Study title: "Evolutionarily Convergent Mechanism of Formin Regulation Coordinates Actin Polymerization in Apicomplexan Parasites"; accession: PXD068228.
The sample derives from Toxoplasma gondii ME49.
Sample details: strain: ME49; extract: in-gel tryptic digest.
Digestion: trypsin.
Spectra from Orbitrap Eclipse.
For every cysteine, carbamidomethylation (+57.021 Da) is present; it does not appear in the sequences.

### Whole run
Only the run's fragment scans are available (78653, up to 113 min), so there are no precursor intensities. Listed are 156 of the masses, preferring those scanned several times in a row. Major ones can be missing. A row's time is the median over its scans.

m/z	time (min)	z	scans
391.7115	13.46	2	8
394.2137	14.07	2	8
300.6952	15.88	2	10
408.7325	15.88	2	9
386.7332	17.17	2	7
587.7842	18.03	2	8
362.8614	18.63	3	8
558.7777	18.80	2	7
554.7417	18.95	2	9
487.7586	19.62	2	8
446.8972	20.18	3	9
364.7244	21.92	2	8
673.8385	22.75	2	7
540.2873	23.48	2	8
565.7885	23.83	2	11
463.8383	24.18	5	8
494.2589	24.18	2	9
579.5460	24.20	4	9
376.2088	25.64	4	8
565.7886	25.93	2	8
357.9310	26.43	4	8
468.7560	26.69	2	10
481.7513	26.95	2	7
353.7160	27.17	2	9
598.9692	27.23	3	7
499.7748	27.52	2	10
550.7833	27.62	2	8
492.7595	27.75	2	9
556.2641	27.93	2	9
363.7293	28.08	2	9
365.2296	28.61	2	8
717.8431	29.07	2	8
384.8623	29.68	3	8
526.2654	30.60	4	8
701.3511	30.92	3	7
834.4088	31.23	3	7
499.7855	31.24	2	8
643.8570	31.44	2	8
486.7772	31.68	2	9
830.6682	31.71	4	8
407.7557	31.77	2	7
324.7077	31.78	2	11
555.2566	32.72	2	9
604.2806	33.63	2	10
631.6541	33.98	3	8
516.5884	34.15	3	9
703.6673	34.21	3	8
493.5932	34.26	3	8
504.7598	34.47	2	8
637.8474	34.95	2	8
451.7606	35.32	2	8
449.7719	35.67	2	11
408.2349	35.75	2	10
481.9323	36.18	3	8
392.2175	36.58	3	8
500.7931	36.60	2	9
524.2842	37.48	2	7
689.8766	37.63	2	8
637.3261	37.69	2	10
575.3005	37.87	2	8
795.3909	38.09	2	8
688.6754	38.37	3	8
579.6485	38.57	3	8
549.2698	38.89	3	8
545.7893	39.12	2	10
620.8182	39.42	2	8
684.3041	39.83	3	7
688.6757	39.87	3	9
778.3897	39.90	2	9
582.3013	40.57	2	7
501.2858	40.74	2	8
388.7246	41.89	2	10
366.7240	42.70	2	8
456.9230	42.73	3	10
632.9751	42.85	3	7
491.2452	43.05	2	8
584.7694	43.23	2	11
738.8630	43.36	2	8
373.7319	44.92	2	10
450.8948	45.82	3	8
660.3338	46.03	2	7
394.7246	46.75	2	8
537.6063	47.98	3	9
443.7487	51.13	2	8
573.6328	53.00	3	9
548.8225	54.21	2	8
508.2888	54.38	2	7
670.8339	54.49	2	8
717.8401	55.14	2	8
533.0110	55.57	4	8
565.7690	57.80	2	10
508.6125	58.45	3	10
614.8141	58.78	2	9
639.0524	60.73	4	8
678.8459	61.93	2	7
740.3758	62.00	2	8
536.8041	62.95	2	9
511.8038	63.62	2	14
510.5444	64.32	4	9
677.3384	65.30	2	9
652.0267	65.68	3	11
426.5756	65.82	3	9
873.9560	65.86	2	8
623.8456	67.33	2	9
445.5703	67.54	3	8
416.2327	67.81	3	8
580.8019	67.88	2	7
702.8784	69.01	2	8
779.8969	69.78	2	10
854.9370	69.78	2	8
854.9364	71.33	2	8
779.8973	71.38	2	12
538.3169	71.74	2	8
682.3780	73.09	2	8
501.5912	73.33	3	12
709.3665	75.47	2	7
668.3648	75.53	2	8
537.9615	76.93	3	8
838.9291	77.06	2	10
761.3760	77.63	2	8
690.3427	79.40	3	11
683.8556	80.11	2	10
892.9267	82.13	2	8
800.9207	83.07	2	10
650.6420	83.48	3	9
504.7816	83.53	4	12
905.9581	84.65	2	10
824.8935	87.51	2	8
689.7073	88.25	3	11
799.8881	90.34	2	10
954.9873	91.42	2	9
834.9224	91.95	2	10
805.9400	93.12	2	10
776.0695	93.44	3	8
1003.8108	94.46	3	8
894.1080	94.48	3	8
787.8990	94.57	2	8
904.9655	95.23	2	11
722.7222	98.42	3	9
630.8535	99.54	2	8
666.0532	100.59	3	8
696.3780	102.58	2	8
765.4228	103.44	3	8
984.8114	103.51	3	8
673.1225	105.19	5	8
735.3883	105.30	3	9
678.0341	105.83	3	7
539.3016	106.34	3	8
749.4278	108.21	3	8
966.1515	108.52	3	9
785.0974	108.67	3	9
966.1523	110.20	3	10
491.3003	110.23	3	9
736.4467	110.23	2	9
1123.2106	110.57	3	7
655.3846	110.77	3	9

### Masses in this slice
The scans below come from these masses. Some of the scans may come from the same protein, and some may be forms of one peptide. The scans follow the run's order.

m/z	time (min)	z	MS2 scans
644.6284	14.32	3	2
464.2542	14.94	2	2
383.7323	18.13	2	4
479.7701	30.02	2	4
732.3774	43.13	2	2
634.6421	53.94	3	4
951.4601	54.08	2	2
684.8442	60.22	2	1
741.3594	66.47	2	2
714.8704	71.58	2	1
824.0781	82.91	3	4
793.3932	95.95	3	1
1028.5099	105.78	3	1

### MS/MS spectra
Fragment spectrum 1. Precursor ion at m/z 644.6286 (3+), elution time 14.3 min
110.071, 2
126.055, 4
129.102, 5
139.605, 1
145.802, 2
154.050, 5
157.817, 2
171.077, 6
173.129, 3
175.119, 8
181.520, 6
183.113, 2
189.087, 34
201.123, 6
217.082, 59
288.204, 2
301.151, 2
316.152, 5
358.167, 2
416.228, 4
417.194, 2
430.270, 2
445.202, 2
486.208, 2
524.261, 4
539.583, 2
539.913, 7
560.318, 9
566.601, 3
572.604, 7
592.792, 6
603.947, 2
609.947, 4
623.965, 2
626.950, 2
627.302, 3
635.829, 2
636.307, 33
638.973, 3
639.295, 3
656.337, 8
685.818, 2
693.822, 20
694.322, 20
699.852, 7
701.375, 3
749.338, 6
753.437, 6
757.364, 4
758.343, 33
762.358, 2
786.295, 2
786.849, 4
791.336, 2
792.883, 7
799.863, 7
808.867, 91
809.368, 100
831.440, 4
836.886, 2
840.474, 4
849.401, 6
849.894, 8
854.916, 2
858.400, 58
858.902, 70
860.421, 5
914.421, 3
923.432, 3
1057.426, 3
Best match: SEVTEDSHTDRDSQGLR
Probability correct: 99%
Source protein: Uncharacterized protein (TGME49_214880, S8GDJ8)
Labelled peaks: {"175.119": "y1 +R", "288.204": "y2 +L", "560.318": "y5 +SQG", "831.440": "y7 +RD", "416.228": "y7++", "524.261": "y9++ +TD", "592.792": "y10++ +H", "636.307": "y11++ +S", "693.822": "y12++ +D", "758.343": "y13++ +E", "808.867": "y14++ +T", "539.583": "y14+++", "858.400": "y15++ +V", "572.604": "y15+++", "217.082": "b2 +SE", "316.152": "b3 +V", "417.194": "b4 +T", "627.302": "y11-H2O++", "749.338": "y13-H2O++", "799.863": "y14-H2O++", "849.401": "y15-H2O++", "849.894": "y15-NH3++", "189.087": "a2", "173.129": "VT-CO internal", "183.113": "VT-H2O internal", "201.123": "VT internal", "110.071": "H immonium", "694.322": "y12++ isotope", "809.368": "y14++ isotope", "858.902": "y15++ isotope"}

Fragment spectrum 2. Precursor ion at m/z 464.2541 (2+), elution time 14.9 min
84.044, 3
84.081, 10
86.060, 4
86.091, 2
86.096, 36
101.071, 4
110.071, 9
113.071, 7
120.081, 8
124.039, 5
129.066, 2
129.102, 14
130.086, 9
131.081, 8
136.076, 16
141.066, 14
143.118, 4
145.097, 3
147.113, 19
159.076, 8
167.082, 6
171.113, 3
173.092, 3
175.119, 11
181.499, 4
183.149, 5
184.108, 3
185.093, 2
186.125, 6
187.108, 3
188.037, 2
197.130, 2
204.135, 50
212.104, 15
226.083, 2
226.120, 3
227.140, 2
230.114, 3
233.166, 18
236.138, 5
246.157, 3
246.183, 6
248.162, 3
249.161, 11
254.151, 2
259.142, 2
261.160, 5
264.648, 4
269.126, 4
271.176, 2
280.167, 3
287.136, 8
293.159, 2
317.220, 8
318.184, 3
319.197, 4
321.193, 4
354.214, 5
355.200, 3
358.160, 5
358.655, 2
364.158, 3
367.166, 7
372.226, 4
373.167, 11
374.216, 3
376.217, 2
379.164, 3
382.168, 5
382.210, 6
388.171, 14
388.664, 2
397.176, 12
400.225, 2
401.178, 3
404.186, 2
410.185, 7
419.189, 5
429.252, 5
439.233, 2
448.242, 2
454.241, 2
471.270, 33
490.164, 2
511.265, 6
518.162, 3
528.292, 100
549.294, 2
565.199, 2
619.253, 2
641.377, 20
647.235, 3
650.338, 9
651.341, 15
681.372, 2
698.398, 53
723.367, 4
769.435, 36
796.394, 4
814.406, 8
Best match: GTAGLGPQAR
Probability correct: 99%
Source protein: Uncharacterized protein (TGME49_214880, S8GDJ8)
Labelled peaks: {"175.119": "y1 +R", "246.157": "y2 +A", "374.216": "y3 +Q", "471.270": "y4 +P", "528.292": "y5 +G", "264.648": "y5++", "641.377": "y6 +L", "321.193": "y6++", "698.398": "y7 +G", "769.435": "y8 +A", "159.076": "b2 +GT", "230.114": "b3 +A", "287.136": "b4 +G", "400.225": "b5 +L", "454.241": "y4-NH3", "511.265": "y5-NH3", "681.372": "y7-NH3", "141.066": "b2-H2O", "212.104": "b3-H2O", "269.126": "b4-H2O", "382.210": "b5-H2O", "439.233": "b6-H2O", "131.081": "a2", "259.142": "a4", "372.226": "a5", "129.066": "AG internal", "143.118": "GL-CO internal", "145.097": "TA-CO internal", "171.113": "GL internal", "173.092": "TA internal", "226.120": "PQ internal", "84.044": "Q-NH3 immonium", "86.096": "L/I immonium", "101.071": "Q immonium"}
Another precursor seems to contribute: LYTTEATK (2+), giving y1 147.113, y2 248.162, y3 319.197, y4 448.242, y5 549.294, y6 650.338

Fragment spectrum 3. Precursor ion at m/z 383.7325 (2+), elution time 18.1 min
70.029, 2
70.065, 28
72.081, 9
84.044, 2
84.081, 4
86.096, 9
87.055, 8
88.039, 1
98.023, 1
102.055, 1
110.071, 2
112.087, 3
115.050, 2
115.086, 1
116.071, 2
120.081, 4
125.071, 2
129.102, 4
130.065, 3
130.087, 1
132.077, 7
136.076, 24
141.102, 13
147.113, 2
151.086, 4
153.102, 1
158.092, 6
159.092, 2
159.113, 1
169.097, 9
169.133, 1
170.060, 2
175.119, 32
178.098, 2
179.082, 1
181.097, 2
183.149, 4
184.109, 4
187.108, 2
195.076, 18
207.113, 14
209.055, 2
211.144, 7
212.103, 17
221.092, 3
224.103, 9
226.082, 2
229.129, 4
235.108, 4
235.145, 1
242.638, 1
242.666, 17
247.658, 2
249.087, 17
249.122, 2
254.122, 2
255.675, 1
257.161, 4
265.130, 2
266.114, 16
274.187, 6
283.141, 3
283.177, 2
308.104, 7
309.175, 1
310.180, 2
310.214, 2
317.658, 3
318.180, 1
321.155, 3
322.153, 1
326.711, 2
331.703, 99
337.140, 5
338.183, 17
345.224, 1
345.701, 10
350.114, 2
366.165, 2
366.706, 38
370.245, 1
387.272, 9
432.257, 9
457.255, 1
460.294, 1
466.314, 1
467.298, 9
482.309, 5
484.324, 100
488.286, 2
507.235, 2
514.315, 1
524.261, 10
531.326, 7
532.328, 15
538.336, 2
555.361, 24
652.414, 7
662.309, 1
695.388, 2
Best match: NPAPLVR
Probability correct: 99%
Source protein: Uncharacterized protein (TGME49_214880, S8GDJ8)
Labelled peaks: {"175.119": "y1 +R", "274.187": "y2 +V", "387.272": "y3 +L", "484.324": "y4 +P", "242.666": "y4++", "555.361": "y5 +A", "652.414": "y6 +P", "326.711": "y6++", "212.103": "b2 +NP", "283.141": "b3 +A", "158.092": "y1-NH3", "257.161": "y2-NH3", "370.245": "y3-NH3", "466.314": "y4-H2O", "467.298": "y4-NH3", "538.336": "y5-NH3", "195.076": "b2-NH3", "265.130": "b3-H2O", "266.114": "b3-NH3", "87.055": "a1", "184.109": "a2", "141.102": "PA-CO internal", "169.097": "PA internal", "183.149": "PL-CO internal", "211.144": "PL internal", "310.214": "PLV internal", "70.065": "P immonium", "72.081": "V immonium", "86.096": "L/I immonium", "112.087": "R-NH3 immonium"}

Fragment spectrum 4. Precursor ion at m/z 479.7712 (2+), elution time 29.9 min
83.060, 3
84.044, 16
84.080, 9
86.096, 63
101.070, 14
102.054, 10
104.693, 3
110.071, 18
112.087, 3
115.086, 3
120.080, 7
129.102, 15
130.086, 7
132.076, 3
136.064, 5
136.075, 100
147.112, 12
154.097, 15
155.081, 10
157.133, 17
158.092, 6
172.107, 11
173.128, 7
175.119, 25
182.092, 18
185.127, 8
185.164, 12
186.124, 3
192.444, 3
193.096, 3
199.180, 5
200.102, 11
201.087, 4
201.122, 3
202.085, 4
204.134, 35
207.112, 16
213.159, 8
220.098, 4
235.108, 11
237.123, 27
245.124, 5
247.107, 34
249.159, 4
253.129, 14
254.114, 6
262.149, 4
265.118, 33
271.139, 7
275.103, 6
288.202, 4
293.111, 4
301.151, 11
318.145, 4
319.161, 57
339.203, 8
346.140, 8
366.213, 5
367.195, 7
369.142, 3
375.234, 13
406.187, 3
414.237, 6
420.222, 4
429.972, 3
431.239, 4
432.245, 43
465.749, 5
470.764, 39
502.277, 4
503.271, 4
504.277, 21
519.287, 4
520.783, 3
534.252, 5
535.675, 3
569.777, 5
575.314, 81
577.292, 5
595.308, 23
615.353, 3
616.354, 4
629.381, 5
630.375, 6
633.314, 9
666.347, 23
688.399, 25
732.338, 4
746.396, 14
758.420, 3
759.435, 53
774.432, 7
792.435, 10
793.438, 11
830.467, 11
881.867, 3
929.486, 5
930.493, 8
Best match: QAAIAELSR
Probability correct: 99%
Source protein: Uncharacterized protein (TGME49_214880, S8GDJ8)
Labelled peaks: {"175.119": "y1 +R", "262.149": "y2 +S", "375.234": "y3 +L", "504.277": "y4 +E", "575.314": "y5 +A", "688.399": "y6 +I", "759.435": "y7 +A", "830.467": "y8 +A", "200.102": "b2 +QA", "271.139": "b3 +A", "158.092": "y1-NH3", "245.124": "y2-NH3", "182.092": "b2-H2O", "253.129": "b3-H2O", "254.114": "b3-NH3", "366.213": "b4-H2O", "367.195": "b4-NH3", "101.070": "a1", "172.107": "a2", "470.764": "p-H2O++", "84.044": "E-H2O immonium", "86.096": "L/I immonium", "102.054": "E immonium", "112.087": "R-NH3 immonium"}

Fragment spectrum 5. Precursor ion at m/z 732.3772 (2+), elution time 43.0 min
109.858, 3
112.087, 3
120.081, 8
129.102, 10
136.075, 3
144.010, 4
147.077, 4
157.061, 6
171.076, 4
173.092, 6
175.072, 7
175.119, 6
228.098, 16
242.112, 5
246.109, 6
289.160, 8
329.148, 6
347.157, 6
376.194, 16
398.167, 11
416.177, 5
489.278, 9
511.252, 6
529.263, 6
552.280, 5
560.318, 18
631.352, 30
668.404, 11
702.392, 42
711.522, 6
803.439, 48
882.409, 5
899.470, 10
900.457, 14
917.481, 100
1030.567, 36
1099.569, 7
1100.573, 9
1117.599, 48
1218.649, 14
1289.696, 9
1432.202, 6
Best match: SSATSLNTAAALSGGR
Probability correct: 99%
Source protein: Uncharacterized protein (TGME49_214880, S8GDJ8)
Labelled peaks: {"175.119": "y1 +R", "289.160": "y3 +GG", "376.194": "y4 +S", "489.278": "y5 +L", "560.318": "y6 +A", "631.352": "y7 +A", "702.392": "y8 +A", "803.439": "y9 +T", "917.481": "y10 +N", "1030.567": "y11 +L", "1117.599": "y12 +S", "1218.649": "y13 +T", "1289.696": "y14 +A", "175.072": "b2 +SS", "246.109": "b3 +A", "347.157": "b4 +T", "899.470": "y10-H2O", "900.457": "y10-NH3", "1100.573": "y12-NH3", "157.061": "b2-H2O", "228.098": "b3-H2O", "329.148": "b4-H2O", "416.177": "b5-H2O", "529.263": "b6-H2O", "147.077": "a2", "173.092": "AT internal", "112.087": "R-NH3 immonium"}

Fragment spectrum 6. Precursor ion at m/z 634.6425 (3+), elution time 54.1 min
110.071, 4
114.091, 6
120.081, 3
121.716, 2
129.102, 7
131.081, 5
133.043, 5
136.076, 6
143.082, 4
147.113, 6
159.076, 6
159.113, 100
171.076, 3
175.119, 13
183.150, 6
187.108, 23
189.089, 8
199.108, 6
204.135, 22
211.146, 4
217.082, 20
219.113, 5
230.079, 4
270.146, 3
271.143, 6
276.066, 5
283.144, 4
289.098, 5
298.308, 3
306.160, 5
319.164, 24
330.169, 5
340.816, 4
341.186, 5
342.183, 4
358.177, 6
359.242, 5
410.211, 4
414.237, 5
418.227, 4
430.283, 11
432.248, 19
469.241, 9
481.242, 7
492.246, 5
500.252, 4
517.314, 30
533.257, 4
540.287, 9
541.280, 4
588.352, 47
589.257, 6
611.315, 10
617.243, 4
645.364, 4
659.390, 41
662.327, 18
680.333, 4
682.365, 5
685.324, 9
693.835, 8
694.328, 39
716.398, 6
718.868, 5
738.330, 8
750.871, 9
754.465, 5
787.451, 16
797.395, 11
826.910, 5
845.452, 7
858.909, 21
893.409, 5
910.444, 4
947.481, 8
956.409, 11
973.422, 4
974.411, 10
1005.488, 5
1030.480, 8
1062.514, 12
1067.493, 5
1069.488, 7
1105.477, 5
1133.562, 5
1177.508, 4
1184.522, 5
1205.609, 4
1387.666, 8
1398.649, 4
Best match: GTPTAAQAAADCQAASAALR
Probability correct: 99%
Source protein: Uncharacterized protein (TGME49_214880, S8GDJ8)
Labelled peaks: {"175.119": "y1 +R", "359.242": "y3 +AL", "430.283": "y4 +A", "517.314": "y5 +S", "588.352": "y6 +A", "659.390": "y7 +A", "787.451": "y8 +Q", "947.481": "y9 +C", "1062.514": "y10 +D", "1133.562": "y11 +A", "159.076": "b2 +GT", "693.835": "y14-NH3++", "410.211": "b5-H2O", "481.242": "b6-H2O", "680.333": "b8-H2O", "131.081": "a2", "270.146": "PTA internal", "271.143": "AAQ internal", "341.186": "PTAA internal", "342.183": "AAQA internal", "358.177": "QAAS internal", "469.241": "PTAAQ internal", "540.287": "PTAAQA internal", "133.043": "C(cam) immonium"}

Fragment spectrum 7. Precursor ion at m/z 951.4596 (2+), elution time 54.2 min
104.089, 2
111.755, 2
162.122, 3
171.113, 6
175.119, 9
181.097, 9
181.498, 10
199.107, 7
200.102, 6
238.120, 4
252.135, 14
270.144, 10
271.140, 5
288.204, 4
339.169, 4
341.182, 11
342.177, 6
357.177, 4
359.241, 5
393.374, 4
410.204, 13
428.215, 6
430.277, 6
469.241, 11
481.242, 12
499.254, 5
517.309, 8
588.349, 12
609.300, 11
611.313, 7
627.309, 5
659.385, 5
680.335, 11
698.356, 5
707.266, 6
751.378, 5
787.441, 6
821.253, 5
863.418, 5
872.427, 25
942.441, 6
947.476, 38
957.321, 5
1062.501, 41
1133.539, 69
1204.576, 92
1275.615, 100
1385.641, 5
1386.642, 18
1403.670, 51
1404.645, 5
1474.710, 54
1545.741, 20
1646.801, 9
Same neutral mass as scan 6, at another charge and at about the same time. Shared peaks include scan 6's y4, y5, y6, y7, y8, y9, y10 and y11.
Best match: GTPTAAQAAADCQAASAALR
Probability correct: 99%
Source protein: Uncharacterized protein (TGME49_214880, S8GDJ8)
Labelled peaks: {"175.119": "y1 +R", "288.204": "y2 +L", "359.241": "y3 +A", "430.277": "y4 +A", "517.309": "y5 +S", "588.349": "y6 +A", "659.385": "y7 +A", "787.441": "y8 +Q", "947.476": "y9 +C", "1062.501": "y10 +D", "1133.539": "y11 +A", "1204.576": "y12 +A", "1275.615": "y13 +A", "1403.670": "y14 +Q", "1474.710": "y15 +A", "1545.741": "y16 +A", "1646.801": "y17 +T", "872.427": "y18++ +P", "357.177": "b4", "428.215": "b5 +A", "499.254": "b6 +A", "627.309": "b7 +Q", "698.356": "b8 +A", "1386.642": "y14-NH3", "863.418": "y18-H2O++", "238.120": "b3-H2O", "339.169": "b4-H2O", "410.204": "b5-H2O", "481.242": "b6-H2O", "609.300": "b7-H2O", "680.335": "b8-H2O", "751.378": "b9-H2O", "171.113": "TP-CO internal", "181.097": "TP-H2O internal", "199.107": "TP internal", "200.102": "AQ internal", "252.135": "PTA-H2O internal", "270.144": "PTA internal", "271.140": "AAQ internal", "341.182": "PTAA internal", "342.177": "AAQA internal", "469.241": "PTAAQ internal"}

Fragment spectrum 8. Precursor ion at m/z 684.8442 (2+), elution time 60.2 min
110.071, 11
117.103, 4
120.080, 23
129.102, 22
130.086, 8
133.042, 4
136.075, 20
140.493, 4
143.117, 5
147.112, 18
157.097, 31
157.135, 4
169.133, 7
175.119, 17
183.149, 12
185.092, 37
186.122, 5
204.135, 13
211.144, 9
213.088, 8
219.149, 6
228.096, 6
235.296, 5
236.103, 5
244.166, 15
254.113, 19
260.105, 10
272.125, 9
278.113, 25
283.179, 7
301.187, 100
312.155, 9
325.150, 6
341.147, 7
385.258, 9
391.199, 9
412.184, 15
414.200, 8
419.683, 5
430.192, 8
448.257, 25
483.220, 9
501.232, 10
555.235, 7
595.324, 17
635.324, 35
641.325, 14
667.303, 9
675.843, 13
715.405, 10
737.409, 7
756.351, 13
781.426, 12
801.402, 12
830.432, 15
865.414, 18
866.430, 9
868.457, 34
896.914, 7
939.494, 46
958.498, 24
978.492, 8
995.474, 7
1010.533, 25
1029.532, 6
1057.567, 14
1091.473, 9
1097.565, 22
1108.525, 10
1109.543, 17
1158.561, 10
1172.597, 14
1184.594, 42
Best match: SPSSAASSVFFPGK
Probability correct: 99%
Source protein: Uncharacterized protein (TGME49_214880, S8GDJ8)
Labelled peaks: {"147.112": "y1 +K", "204.135": "y2 +G", "301.187": "y3 +P", "448.257": "y4 +F", "595.324": "y5 +F", "781.426": "y7 +SV", "868.457": "y8 +S", "939.494": "y9 +A", "1010.533": "y10 +A", "1097.565": "y11 +S", "1184.594": "y12 +S", "641.325": "y13++ +P", "185.092": "b2 +SP", "272.125": "b3 +S", "430.192": "b5 +SA", "501.232": "b6 +A", "129.102": "y1-H2O", "130.086": "y1-NH3", "186.122": "y2-H2O", "283.179": "y3-H2O", "254.113": "b3-H2O", "341.147": "b4-H2O", "412.184": "b5-H2O", "483.220": "b6-H2O", "756.351": "b9-H2O", "157.097": "a2", "675.843": "p-H2O++", "414.200": "PSSAA internal", "120.080": "F immonium"}

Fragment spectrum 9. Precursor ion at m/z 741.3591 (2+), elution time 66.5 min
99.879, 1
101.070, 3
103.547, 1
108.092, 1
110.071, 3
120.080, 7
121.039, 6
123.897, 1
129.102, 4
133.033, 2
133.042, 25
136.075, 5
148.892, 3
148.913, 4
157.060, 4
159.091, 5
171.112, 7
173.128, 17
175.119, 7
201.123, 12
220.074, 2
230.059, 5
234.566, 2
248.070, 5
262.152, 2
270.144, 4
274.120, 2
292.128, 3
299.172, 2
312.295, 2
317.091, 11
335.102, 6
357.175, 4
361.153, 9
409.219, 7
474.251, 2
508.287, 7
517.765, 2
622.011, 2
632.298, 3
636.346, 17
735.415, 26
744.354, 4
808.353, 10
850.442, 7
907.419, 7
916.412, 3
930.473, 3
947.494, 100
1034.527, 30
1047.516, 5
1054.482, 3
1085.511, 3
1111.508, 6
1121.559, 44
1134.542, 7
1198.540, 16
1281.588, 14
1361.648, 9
Best match: SLCSSPDVGAVFSR
Probability correct: 99%
Source protein: Uncharacterized protein (TGME49_214880, S8GDJ8)
Labelled peaks: {"175.119": "y1 +R", "262.152": "y2 +S", "409.219": "y3 +F", "508.287": "y4 +V", "636.346": "y6 +GA", "735.415": "y7 +V", "850.442": "y8 +D", "947.494": "y9 +P", "474.251": "y9++", "1034.527": "y10 +S", "517.765": "y10++", "1121.559": "y11 +S", "1281.588": "y12 +C", "201.123": "b2 +SL", "361.153": "b3 +C", "930.473": "y9-NH3", "632.298": "y12-H2O++", "173.128": "a2", "171.112": "AV internal", "220.074": "CS-CO internal", "230.059": "CS-H2O internal", "248.070": "CS internal", "274.120": "LC internal", "317.091": "CSS-H2O internal", "335.102": "CSS internal", "120.080": "F immonium", "133.042": "C(cam) immonium"}

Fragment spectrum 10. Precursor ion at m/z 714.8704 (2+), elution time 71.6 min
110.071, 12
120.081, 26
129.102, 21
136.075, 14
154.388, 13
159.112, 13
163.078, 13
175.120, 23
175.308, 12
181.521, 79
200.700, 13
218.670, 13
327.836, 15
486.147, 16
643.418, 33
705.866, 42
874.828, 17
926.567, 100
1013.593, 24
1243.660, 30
Best match: QGDDSPSVLLLER
Probability correct: 90%
Source protein: Uncharacterized protein (TGME49_214880, S8GDJ8)
Labelled peaks: {"175.120": "y1 +R", "643.418": "y5", "926.567": "y8 +PSV", "1013.593": "y9 +S", "1243.660": "y11 +DD", "486.147": "b5-NH3", "705.866": "p-H2O++"}

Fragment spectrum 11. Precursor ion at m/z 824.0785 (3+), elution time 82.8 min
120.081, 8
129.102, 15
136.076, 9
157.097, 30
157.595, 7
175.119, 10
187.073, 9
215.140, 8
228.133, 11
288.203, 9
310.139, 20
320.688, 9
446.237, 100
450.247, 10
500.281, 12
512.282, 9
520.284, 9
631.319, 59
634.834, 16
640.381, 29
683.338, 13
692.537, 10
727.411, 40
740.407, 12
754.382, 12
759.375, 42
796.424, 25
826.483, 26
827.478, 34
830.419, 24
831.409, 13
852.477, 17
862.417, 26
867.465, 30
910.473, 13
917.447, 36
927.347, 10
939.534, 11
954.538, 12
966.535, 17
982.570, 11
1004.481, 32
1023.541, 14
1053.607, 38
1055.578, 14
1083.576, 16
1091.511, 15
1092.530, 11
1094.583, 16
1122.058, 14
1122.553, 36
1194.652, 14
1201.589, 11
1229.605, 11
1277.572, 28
Best match: GVAPPDPLYIAVGESSSAQGQPSSR
Probability correct: 99%
Source protein: Uncharacterized protein (TGME49_214880, S8GDJ8)
Labelled peaks: {"175.119": "y1 +R", "446.237": "y4 +PSS", "631.319": "y6 +GQ", "759.375": "y7 +Q", "830.419": "y8 +A", "917.447": "y9 +S", "1004.481": "y10 +S", "1091.511": "y11 +S", "1277.572": "y13 +GE", "862.417": "y17++", "1122.058": "y22++", "157.097": "b2 +GV", "228.133": "b3 +A", "910.473": "b9", "1023.541": "b10 +I", "1094.583": "b11 +A", "129.102": "a2", "187.073": "GE internal", "310.139": "PPD internal", "683.338": "PPDPLY internal", "136.076": "Y immonium", "1122.553": "y22++ isotope"}

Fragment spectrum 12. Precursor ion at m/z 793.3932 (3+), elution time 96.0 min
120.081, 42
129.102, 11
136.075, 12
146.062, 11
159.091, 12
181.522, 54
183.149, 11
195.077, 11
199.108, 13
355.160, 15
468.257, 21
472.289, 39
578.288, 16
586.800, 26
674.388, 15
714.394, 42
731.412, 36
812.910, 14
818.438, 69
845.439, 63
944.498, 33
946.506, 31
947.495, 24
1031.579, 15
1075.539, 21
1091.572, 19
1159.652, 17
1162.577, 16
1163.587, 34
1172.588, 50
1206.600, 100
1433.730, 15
Best match: RVPDVFMVFDPEQSGTTPLSR
Probability correct: 90%
Source protein: Uncharacterized protein (TGME49_214880, S8GDJ8)
Labelled peaks: {"472.289": "y4", "674.388": "y6 +TT", "731.412": "y7 +G", "818.438": "y8 +S", "946.506": "y9 +Q", "1075.539": "y10 +E", "1172.588": "y11 +P", "586.800": "y11++", "468.257": "b4", "714.394": "b6 +VF", "845.439": "b7 +M", "944.498": "b8 +V", "1091.572": "b9 +F", "1206.600": "b10 +D", "578.288": "y11-NH3++", "120.081": "b2-NH3++", "199.108": "TP internal", "355.160": "PEQ internal"}

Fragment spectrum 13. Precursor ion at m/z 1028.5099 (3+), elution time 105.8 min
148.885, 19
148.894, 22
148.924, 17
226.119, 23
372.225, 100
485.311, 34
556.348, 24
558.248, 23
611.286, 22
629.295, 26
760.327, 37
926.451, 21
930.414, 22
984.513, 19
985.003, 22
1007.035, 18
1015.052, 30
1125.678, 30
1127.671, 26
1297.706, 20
Best match: SDQQVAMPLTQIDEETGEDIDVIALPQK
Probability correct: 90%
Source protein: Uncharacterized protein (TGME49_214880, S8GDJ8)
Labelled peaks: {"372.225": "y3 +PQK", "485.311": "y4 +L", "556.348": "y5 +A", "1297.706": "y12", "558.248": "b5", "629.295": "b6 +A", "760.327": "b7 +M", "611.286": "b6-H2O", "226.119": "PQ internal"}

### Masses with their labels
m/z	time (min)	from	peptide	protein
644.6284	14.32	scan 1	SEVTEDSHTDRDSQGLR	Uncharacterized protein (S8GDJ8)
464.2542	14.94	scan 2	GTAGLGPQAR	Uncharacterized protein (S8GDJ8)
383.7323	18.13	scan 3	NPAPLVR	Uncharacterized protein (S8GDJ8)
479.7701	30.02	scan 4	QAAIAELSR	Uncharacterized protein (S8GDJ8)
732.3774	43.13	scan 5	SSATSLNTAAALSGGR	Uncharacterized protein (S8GDJ8)
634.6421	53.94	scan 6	GTPTAAQAAADCQAASAALR	Uncharacterized protein (S8GDJ8)
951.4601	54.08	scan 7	GTPTAAQAAADCQAASAALR	Uncharacterized protein (S8GDJ8)
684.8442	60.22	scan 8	SPSSAASSVFFPGK	Uncharacterized protein (S8GDJ8)
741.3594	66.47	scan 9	SLCSSPDVGAVFSR	Uncharacterized protein (S8GDJ8)
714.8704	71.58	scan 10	QGDDSPSVLLLER	Uncharacterized protein (S8GDJ8)
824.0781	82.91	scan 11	GVAPPDPLYIAVGESSSAQGQPSSR	Uncharacterized protein (S8GDJ8)
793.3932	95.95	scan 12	RVPDVFMVFDPEQSGTTPLSR	Uncharacterized protein (S8GDJ8)
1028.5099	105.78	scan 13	SDQQVAMPLTQIDEETGEDIDVIALPQK	Uncharacterized protein (S8GDJ8)

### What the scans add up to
- Scans 1, 2, 3, 4, 5, 6, 7, 8, 9, 10, 11, 12 and 13: 12 peptides of Uncharacterized protein (TGME49_214880, S8GDJ8). These scans cover residues 88-100, 248-263, 526-539, 585-619, 625-652, 672-700, 709-725, 801-821 and 823-843 of its 931 residues.